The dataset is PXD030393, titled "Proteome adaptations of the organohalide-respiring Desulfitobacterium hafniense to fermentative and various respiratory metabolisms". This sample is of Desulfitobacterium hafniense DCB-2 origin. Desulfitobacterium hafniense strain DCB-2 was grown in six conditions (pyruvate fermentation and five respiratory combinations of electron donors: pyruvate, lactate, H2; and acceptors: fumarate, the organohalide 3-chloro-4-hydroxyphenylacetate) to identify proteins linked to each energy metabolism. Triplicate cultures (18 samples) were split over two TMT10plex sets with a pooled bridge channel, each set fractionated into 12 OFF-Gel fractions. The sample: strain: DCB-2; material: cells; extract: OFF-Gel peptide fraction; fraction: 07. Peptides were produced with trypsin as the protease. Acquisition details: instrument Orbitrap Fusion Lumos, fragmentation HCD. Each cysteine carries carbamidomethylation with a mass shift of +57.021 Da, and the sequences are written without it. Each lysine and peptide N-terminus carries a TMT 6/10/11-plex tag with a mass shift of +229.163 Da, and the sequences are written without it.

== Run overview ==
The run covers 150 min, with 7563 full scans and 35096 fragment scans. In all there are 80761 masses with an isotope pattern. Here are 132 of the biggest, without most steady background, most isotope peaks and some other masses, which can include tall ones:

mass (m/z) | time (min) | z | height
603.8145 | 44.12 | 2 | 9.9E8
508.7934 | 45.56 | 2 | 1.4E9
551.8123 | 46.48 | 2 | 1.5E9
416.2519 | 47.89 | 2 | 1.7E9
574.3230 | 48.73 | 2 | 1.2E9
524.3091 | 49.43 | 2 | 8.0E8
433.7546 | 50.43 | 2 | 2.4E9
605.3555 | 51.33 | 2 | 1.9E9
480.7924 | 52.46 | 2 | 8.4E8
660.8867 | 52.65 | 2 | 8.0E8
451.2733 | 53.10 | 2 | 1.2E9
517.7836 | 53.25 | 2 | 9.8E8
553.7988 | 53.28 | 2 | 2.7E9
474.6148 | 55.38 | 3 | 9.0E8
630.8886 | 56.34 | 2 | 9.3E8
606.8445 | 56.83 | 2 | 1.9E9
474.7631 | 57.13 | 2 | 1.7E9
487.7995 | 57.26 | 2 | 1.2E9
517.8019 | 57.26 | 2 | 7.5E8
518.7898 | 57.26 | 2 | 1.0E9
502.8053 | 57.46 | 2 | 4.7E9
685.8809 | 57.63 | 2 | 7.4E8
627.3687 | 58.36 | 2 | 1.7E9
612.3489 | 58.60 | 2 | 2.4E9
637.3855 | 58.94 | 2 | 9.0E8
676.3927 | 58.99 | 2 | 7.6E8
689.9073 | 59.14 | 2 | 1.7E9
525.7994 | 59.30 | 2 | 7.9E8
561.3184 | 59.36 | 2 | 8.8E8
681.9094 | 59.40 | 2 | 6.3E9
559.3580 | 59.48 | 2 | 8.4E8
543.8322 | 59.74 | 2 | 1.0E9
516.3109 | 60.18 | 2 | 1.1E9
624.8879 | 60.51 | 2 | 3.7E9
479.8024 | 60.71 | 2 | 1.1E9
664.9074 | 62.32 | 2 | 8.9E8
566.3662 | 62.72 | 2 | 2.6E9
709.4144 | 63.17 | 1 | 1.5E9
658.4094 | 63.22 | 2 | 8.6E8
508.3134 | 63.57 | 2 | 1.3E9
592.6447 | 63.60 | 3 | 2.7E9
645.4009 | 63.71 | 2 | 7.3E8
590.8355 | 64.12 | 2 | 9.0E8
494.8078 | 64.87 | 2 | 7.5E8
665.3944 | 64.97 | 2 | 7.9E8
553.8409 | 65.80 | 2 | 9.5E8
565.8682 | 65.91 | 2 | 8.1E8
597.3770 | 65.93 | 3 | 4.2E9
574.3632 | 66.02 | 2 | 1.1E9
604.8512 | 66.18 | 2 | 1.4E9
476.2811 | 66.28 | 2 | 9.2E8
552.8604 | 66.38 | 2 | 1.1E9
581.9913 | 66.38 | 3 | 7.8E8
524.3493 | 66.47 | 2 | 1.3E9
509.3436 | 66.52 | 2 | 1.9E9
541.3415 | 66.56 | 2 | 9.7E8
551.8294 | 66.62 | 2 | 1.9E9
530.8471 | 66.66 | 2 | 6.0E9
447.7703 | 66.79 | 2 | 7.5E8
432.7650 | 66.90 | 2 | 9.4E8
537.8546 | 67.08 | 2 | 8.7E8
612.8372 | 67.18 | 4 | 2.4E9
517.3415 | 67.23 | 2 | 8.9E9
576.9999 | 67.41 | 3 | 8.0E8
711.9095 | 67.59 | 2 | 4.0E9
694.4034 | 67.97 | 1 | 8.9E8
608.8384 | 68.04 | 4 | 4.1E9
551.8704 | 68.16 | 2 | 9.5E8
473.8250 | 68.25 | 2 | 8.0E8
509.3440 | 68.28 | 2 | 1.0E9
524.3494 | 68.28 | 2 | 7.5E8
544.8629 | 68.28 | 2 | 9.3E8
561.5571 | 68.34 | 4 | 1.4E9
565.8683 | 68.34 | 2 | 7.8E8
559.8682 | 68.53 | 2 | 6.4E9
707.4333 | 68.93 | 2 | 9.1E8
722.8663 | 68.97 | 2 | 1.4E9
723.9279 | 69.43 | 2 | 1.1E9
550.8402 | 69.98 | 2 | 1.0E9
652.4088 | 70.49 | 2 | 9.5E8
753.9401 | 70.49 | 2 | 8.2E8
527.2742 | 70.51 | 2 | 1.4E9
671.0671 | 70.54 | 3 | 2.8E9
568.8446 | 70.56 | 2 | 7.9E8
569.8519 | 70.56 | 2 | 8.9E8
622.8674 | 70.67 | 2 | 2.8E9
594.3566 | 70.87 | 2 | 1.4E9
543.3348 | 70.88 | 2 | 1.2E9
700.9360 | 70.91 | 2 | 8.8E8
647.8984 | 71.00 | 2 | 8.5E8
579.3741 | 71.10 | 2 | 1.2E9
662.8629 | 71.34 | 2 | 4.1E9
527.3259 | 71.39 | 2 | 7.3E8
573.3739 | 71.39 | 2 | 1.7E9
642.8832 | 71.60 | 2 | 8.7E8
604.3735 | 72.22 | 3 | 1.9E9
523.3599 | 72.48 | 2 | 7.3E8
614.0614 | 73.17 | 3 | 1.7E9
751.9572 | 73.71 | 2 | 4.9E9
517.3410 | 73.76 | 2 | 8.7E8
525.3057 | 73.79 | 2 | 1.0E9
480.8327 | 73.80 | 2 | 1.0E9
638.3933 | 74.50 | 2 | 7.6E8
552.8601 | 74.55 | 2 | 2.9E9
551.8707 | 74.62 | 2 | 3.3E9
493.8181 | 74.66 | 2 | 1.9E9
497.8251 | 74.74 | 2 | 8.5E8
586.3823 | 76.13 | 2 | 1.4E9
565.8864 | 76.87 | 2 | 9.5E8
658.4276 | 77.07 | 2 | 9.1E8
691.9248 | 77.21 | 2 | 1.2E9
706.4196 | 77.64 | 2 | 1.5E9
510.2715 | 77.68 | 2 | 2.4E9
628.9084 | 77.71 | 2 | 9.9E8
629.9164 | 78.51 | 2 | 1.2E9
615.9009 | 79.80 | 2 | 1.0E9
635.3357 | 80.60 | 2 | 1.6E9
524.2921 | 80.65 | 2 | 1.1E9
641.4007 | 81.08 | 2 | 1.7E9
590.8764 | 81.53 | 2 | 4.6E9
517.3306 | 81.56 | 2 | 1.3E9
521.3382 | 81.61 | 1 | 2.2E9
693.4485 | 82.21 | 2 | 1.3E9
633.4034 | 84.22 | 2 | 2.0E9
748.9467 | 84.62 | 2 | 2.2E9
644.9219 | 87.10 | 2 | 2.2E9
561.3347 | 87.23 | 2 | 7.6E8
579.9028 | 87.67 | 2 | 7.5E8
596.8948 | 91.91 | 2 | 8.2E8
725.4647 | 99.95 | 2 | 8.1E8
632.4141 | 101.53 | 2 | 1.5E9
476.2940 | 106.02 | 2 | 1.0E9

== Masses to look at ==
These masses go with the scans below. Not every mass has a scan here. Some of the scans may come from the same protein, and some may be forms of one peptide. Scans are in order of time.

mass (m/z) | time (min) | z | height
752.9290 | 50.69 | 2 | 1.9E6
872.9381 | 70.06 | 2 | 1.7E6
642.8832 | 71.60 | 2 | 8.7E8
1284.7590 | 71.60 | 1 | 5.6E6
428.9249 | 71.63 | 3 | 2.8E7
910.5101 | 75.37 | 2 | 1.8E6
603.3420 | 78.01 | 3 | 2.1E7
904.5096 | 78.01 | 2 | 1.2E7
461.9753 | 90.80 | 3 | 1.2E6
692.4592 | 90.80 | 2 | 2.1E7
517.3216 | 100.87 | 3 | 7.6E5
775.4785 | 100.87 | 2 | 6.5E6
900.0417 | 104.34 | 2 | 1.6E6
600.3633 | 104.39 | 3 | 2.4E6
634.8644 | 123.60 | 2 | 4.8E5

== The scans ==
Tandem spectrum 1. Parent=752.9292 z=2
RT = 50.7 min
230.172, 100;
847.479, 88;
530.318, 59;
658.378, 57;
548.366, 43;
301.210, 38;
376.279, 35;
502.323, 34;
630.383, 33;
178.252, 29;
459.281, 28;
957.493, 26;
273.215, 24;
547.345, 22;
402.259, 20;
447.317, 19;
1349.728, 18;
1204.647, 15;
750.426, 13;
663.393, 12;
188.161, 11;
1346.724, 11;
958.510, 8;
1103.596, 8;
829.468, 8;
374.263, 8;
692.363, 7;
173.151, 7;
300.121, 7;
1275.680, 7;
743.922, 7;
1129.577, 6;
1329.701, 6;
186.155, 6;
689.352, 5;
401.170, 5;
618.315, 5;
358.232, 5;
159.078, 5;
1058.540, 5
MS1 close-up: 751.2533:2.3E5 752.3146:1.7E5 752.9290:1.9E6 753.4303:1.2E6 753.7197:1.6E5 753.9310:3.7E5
Peak labels: TG internal = 159.078; cleaved tag = 230.172; a1 = 273.215; PSD internal = 300.121; b1 = 301.210; a2 = 374.263; y1 = 376.279; PSDT internal = 401.170; b2 = 402.259; y2 = 447.317; b3 = 459.281; a4 = 502.323; b4 = 530.318; y3 = 548.366; a5 = 630.383; b5 = 658.378; y4 = 663.393; parent-H2O 2+ = 743.922; y5 = 750.426; y6-H2O = 829.468; y6 = 847.479; b8 = 957.493; y7-NH3 = 958.510; b9 = 1058.540; y9 = 1103.596; b10 = 1129.577; y10 = 1204.647
Proposed peptide: ATGAQPSDTAK 0.99
From: Small ribosomal subunit protein bS16 (rpsP, B8FRL6)

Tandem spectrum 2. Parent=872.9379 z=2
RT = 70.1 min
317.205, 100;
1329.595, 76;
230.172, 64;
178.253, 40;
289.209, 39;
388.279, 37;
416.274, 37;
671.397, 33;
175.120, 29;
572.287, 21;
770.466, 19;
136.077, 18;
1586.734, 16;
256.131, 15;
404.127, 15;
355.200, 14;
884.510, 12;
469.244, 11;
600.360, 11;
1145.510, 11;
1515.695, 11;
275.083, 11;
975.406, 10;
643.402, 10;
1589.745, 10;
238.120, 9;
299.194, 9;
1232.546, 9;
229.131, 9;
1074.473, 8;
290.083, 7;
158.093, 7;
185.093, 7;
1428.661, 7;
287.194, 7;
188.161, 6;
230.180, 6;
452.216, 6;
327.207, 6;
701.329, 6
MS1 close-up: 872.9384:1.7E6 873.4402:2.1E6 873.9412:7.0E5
Peak labels: imm(Y) = 136.077; y1-NH3 = 158.093; y1 = 175.120; PS internal = 185.093; y2-NH3 = 229.131; cleaved tag = 230.172; PSA-H2O internal = 238.120; PSA internal = 256.131; NC internal = 275.083; a1 = 289.209; CE internal = 290.083; b1 = 317.205; VPSA internal = 355.200; a2 = 388.279; NCE internal = 404.127; b2 = 416.274; PSAVN internal = 469.244; y4 = 572.287; b4 = 600.360; a5 = 643.402; b5 = 671.397; y5 = 701.329; b6 = 770.466; b7 = 884.510; y7 = 975.406; y8 = 1074.473; y9 = 1145.510; y10 = 1232.546; y11 = 1329.595; y12 = 1428.661
Proposed peptide: SVPSAVNCEYYAR 0.99
From: Replicative DNA helicase (Dhaf_4929, B8G0I7)

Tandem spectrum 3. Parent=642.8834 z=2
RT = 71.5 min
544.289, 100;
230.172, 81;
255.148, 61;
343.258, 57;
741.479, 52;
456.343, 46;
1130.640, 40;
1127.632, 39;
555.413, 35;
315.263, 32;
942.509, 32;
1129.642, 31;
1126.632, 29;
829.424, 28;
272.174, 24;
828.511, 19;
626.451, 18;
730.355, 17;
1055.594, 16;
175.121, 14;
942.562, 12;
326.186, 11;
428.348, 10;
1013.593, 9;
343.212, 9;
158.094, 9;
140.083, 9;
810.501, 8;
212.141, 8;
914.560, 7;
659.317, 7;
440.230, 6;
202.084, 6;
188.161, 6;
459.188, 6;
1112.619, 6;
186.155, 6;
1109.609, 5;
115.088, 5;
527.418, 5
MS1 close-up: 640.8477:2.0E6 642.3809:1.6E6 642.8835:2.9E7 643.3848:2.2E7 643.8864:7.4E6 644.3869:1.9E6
Peak labels: y1-NH3 = 158.094; y1 = 175.121; SN internal = 202.084; cleaved tag = 230.172; y2-NH3 = 255.148; y2 = 272.174; a1 = 315.263; y3-NH3 = 326.186; y3 = 343.212; b1 = 343.258; a2 = 428.348; y4-NH3 = 440.230; b2 = 456.343; a3 = 527.418; y5 = 544.289; b3 = 555.413; b4 = 626.451; y6 = 659.317; y7 = 730.355; b5 = 741.479; b6-H2O = 810.501; b6 = 828.511; y8 = 829.424; a7 = 914.560; y9 = 942.509; b7 = 942.562; b8 = 1013.593
Proposed peptide: LIVADSNAPR 0.99
From: Small ribosomal subunit protein bS16 (rpsP, B8FRL6)

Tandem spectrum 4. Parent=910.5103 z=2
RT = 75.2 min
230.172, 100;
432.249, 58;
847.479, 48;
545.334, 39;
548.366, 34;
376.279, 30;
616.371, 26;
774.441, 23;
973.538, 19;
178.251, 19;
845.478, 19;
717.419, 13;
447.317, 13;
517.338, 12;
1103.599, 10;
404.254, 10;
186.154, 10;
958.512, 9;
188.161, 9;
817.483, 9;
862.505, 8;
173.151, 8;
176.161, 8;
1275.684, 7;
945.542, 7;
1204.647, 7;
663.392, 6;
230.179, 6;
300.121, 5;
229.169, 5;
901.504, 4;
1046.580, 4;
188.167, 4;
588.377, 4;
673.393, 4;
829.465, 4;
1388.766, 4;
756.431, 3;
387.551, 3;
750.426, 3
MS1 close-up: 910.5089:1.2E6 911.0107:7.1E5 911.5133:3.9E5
Compared with scan 1, the neutral mass is about 315.16 Da heavier. Recurring here: that scan's y1, y2, y3, y4, y5, y6, y9 and y10. Shifted by that mass: that scan's b1 to 616.371 (b3 here), b2 to 717.419 (b4 here), b3 to 774.441 (b5 here), b4 to 845.478 (b6 here), b5 to 973.538 (b7 here).
Peak labels: cleaved tag = 230.172; PSD internal = 300.121; y1 = 376.279; a1 = 404.254; b1 = 432.249; y2 = 447.317; a2 = 517.338; b2 = 545.334; y3 = 548.366; a3 = 588.377; b3 = 616.371; y4 = 663.392; b4 = 717.419; y5 = 750.426; b5-H2O = 756.431; b5 = 774.441; a6 = 817.483; y6-H2O = 829.465; b6 = 845.478; y6 = 847.479; parent-H2O 2+ = 901.504; a7 = 945.542; y7-NH3 = 958.512; b7 = 973.538; y8 = 1046.580; y9 = 1103.599; y10 = 1204.647; y11 = 1275.684; y12 = 1388.766
Proposed peptide: W(+15.99)LATGAQPSDTAK 0.90
From: Small ribosomal subunit protein bS16 (rpsP, B8FRL6)

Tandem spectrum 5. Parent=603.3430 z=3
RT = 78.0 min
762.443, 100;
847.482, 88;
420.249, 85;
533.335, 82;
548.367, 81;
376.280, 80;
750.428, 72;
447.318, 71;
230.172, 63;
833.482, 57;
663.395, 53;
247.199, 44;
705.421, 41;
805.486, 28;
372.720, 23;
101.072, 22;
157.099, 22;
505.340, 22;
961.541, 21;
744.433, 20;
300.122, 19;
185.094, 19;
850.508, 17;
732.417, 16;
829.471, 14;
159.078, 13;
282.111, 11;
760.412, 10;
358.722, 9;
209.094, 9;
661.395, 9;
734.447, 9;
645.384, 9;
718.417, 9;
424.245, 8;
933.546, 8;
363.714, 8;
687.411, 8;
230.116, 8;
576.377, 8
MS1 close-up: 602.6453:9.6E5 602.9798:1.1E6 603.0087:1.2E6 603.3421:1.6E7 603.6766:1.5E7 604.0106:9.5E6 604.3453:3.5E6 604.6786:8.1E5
Relative to scan 4, the neutral mass is about 12.00 Da lighter. Shared peaks include that scan's y1, y2, y3, y4, y5 and y6. Shifted by that mass: scan 4's b1 to 420.249, b2 to 533.335, b4 to 705.421, b5 to 762.443, b6 to 833.482.
Peak labels: imm(Q) = 101.072; PS-CO internal = 157.099; TG internal = 159.078; PS internal = 185.094; ATG internal = 230.116; cleaved tag = 230.172; PSD-H2O internal = 282.111; PSD internal = 300.122; y1 = 376.280; b1 = 420.249; y6 2+ = 424.245; y2 = 447.318; a2 = 505.340; b2 = 533.335; y3 = 548.367; a3 = 576.377; y4-H2O = 645.384; y4 = 663.395; b4-H2O = 687.411; b4 = 705.421; y5-H2O = 732.417; a5 = 734.447; b5-H2O = 744.433; y5 = 750.428; b5 = 762.443; a6 = 805.486; y6-H2O = 829.471; b6 = 833.482; y6 = 847.482; a7 = 933.546; b7 = 961.541
Proposed peptide: W(+3.99)LATGAQPSDTAK 0.90
From: Small ribosomal subunit protein bS16 (rpsP, B8FRL6)

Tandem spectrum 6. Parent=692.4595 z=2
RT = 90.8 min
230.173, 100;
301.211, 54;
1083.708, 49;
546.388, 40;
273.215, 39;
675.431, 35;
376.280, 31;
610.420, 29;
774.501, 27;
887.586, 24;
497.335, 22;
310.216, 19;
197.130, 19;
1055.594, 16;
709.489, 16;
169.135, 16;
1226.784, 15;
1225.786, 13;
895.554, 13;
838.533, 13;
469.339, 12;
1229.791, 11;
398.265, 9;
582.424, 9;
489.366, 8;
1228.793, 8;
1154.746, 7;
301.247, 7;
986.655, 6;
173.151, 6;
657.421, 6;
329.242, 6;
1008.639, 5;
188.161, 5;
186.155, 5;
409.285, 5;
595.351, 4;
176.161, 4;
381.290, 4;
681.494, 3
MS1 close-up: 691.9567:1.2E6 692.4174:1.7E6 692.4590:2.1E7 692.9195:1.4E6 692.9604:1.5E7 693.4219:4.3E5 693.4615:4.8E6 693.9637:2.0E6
Peak labels: PV-CO internal = 169.135; PV internal = 197.130; cleaved tag = 230.173; a1 = 273.215; b1 = 301.211; PVL internal = 310.216; y1 = 376.280; b2 = 398.265; PVLV internal = 409.285; a3 = 469.339; y2 = 489.366; b3 = 497.335; y3 = 546.388; a4 = 582.424; PVLVEG internal = 595.351; b4 = 610.420; y4-H2O = 657.421; y4 = 675.431; a5 = 681.494; b5 = 709.489; y5 = 774.501; b6 = 838.533; y6 = 887.586; b7 = 895.554; y7 = 986.655; b8 = 1008.639; y8 = 1083.708
Proposed peptide: APVLVEGIK 0.99
From: Isocitrate dehydrogenase [NADP] (Dhaf_1523, B8FP50)

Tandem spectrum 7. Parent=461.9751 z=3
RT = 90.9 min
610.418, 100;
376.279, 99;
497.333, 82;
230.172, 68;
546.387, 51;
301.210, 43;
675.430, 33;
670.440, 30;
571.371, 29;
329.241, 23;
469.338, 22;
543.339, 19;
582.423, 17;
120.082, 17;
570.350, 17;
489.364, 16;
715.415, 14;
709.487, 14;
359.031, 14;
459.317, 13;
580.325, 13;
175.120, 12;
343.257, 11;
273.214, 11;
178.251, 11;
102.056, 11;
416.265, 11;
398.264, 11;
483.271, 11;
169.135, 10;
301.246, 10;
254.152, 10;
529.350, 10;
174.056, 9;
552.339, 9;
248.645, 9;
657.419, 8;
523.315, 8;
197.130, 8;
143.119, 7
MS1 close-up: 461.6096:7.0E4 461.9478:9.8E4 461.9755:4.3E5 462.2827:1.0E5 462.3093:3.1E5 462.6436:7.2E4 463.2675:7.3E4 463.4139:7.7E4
Same neutral mass as scan 6, in a different charge state and at about the same time. Recurring here: that scan's b2, b3, b4, b5, y1, y2, y3 and y4.
Peak labels: imm(E) = 102.056; PV-CO internal = 169.135; PV internal = 197.130; cleaved tag = 230.172; a1 = 273.214; b1 = 301.210; y1 = 376.279; b2 = 398.264; a3 = 469.338; y2 = 489.364; b3 = 497.333; y3 = 546.387; a4 = 582.423; b4 = 610.418; y4-H2O = 657.419; y4 = 675.430; b5 = 709.487
Proposed peptide: APVLVEGIK 0.99
From: Isocitrate dehydrogenase [NADP] (Dhaf_1523, B8FP50)

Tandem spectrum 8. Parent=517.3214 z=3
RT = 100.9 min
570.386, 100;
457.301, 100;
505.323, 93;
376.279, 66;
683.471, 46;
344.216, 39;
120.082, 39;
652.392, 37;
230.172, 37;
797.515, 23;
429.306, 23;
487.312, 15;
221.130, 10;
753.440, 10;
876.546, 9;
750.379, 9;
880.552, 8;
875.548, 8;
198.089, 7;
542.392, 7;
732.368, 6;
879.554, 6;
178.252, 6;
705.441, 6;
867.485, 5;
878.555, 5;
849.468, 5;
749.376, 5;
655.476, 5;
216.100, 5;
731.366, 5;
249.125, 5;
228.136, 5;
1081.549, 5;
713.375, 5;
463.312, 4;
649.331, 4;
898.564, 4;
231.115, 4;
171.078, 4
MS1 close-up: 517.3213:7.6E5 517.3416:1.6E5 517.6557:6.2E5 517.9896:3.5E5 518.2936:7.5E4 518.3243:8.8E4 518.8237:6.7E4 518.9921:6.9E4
Peak labels: imm(F) = 120.082; NT-H2O internal = 198.089; NT internal = 216.100; TF-CO internal = 221.130; LN internal = 228.136; cleaved tag = 230.172; TF-H2O internal = 231.115; TF internal = 249.125; b1 = 344.216; y1 = 376.279; a2 = 429.306; b2 = 457.301; y2-H2O = 487.312; y2 = 505.323; a3 = 542.392; b3 = 570.386; y3 = 652.392; a4 = 655.476; b4 = 683.471; y4 = 753.440; b5 = 797.515; y5-H2O = 849.468; y5 = 867.485; b6-H2O = 880.552; b6 = 898.564
Proposed peptide: NILLNTFEK 0.99
From: Replicative DNA helicase (Dhaf_4929, B8G0I7)

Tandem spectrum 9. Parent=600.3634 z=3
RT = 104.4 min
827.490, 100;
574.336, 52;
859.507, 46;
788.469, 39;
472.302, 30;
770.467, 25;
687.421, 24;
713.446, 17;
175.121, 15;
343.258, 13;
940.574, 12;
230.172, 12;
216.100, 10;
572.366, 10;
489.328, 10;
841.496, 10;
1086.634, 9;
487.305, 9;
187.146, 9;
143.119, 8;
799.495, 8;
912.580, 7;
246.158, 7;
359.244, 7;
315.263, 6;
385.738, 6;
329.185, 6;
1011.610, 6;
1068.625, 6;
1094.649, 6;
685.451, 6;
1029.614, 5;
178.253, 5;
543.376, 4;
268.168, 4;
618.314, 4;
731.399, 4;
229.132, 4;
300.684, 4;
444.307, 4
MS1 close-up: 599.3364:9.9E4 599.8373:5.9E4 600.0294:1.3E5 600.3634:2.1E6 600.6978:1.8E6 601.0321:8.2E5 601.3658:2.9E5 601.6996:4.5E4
Peak labels: y1 = 175.121; SQ internal = 216.100; y2-NH3 = 229.132; cleaved tag = 230.172; y2 = 246.158; a1 = 315.263; ISQ internal = 329.185; b1 = 343.258; y3 = 359.244; a2 = 444.307; b2 = 472.302; y4 = 487.305; a3 = 572.366; y5 = 574.336; a4 = 685.451; y6 = 687.421; b4 = 713.446; b5 = 770.467; y7 = 788.469; a6 = 799.495; b6 = 827.490; y8-H2O = 841.496; y8 = 859.507; a7 = 912.580; b7 = 940.574; b8 = 1011.610; y10 = 1029.614; y11-H2O = 1068.625; y11 = 1086.634; b9-H2O = 1094.649
Proposed peptide: LEQIGGIATISQIAR 0.99
From: Replicative DNA helicase (Dhaf_4929, B8G0I7)

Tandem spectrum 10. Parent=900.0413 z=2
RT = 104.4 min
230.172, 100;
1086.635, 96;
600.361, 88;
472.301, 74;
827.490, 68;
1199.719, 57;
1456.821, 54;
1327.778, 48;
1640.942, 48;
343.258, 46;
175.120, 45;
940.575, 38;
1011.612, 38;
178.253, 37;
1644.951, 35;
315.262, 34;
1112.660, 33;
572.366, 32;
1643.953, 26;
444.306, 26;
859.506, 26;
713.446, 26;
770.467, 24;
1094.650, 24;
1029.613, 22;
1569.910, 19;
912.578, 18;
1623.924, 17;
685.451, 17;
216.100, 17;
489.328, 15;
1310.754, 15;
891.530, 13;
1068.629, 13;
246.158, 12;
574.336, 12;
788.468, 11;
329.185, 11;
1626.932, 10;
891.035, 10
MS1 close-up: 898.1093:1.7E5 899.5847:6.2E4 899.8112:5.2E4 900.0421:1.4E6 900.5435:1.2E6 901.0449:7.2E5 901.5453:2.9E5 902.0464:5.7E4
Same neutral mass as scan 9, in a different charge state and at about the same time. Shared peaks include scan 9's b8, y1, y2, y5, y7, y8, y10 and y11.
Peak labels: y1 = 175.120; SQ internal = 216.100; cleaved tag = 230.172; y2 = 246.158; a1 = 315.262; ISQ internal = 329.185; b1 = 343.258; a2 = 444.306; b2 = 472.301; a3 = 572.366; y5 = 574.336; b3 = 600.361; a4 = 685.451; b4 = 713.446; b5 = 770.467; y7 = 788.468; b6 = 827.490; y8 = 859.506; parent-H2O 2+ = 891.035; parent-NH3 2+ = 891.530; a7 = 912.578; b7 = 940.575; b8 = 1011.612; y10 = 1029.613; y11-H2O = 1068.629; y11 = 1086.635; b9-H2O = 1094.650; b9 = 1112.660; y12 = 1199.719; y13-NH3 = 1310.754; y13 = 1327.778; y14 = 1456.821
Proposed peptide: LEQIGGIATISQIAR 0.99
From: Replicative DNA helicase (Dhaf_4929, B8G0I7)

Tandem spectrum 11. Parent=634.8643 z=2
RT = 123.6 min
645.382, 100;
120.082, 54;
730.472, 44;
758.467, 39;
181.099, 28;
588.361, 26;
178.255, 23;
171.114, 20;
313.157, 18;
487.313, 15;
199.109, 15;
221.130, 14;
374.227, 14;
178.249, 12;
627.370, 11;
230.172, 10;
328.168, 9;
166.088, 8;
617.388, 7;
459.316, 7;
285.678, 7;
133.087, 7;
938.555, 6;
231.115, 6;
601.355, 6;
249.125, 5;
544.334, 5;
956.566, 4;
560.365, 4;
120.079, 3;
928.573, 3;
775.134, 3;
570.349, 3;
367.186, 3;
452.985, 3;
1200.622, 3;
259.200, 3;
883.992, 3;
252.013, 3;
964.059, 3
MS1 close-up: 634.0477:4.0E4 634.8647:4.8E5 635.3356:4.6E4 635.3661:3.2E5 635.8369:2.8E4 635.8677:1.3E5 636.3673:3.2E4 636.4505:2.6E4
Peak labels: imm(F) = 120.082; y1 = 166.088; GI internal = 171.114; PT-H2O internal = 181.099; PT internal = 199.109; TF-CO internal = 221.130; cleaved tag = 230.172; TF-H2O internal = 231.115; TF internal = 249.125; a1 = 259.200; y2 = 313.157; b2 = 374.227; a3 = 459.316; b3 = 487.313; a4 = 560.365; b4-H2O = 570.349; b4 = 588.361; a5 = 617.388; b5-H2O = 627.370; b5 = 645.382; a6 = 730.472; b6 = 758.467; a8 = 928.573; b8-H2O = 938.555; b8 = 956.566
Proposed peptide: GSLTGIPTFF 0.99
From: Replicative DNA helicase (Dhaf_4929, B8G0I7)

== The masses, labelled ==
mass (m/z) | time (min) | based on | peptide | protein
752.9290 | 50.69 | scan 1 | ATGAQPSDTAK | rpsP
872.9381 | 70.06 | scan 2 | SVPSAVNCEYYAR | Replicative DNA helicase (B8G0I7)
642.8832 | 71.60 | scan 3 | LIVADSNAPR | rpsP
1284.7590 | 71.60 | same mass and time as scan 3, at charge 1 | LIVADSNAPR | rpsP
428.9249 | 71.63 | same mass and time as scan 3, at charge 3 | LIVADSNAPR | rpsP
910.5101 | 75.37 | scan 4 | W(+15.99)LATGAQPSDTAK | rpsP
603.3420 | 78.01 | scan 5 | W(+3.99)LATGAQPSDTAK | rpsP
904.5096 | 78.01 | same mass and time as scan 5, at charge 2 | W(+3.99)LATGAQPSDTAK | rpsP
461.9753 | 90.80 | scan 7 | APVLVEGIK | Isocitrate dehydrogenase [NADP] (B8FP50)
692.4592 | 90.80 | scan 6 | APVLVEGIK | Isocitrate dehydrogenase [NADP] (B8FP50)
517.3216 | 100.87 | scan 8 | NILLNTFEK | Replicative DNA helicase (B8G0I7)
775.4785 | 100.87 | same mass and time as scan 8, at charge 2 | NILLNTFEK | Replicative DNA helicase (B8G0I7)
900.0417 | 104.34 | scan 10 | LEQIGGIATISQIAR | Replicative DNA helicase (B8G0I7)
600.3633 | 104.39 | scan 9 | LEQIGGIATISQIAR | Replicative DNA helicase (B8G0I7)
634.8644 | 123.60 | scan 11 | GSLTGIPTFF | Replicative DNA helicase (B8G0I7)

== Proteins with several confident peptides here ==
- Scans 1, 3, 4 and 5: 3 peptides of Small ribosomal subunit protein bS16 (rpsP, B8FRL6). These scans cover residues 20-29 and 59-71 of its 88 residues.
- Scans 2, 8, 9, 10 and 11: 4 peptides of Replicative DNA helicase (Dhaf_4929, B8G0I7). These scans cover residues 77-104, 161-169 and 178-187 of its 444 residues.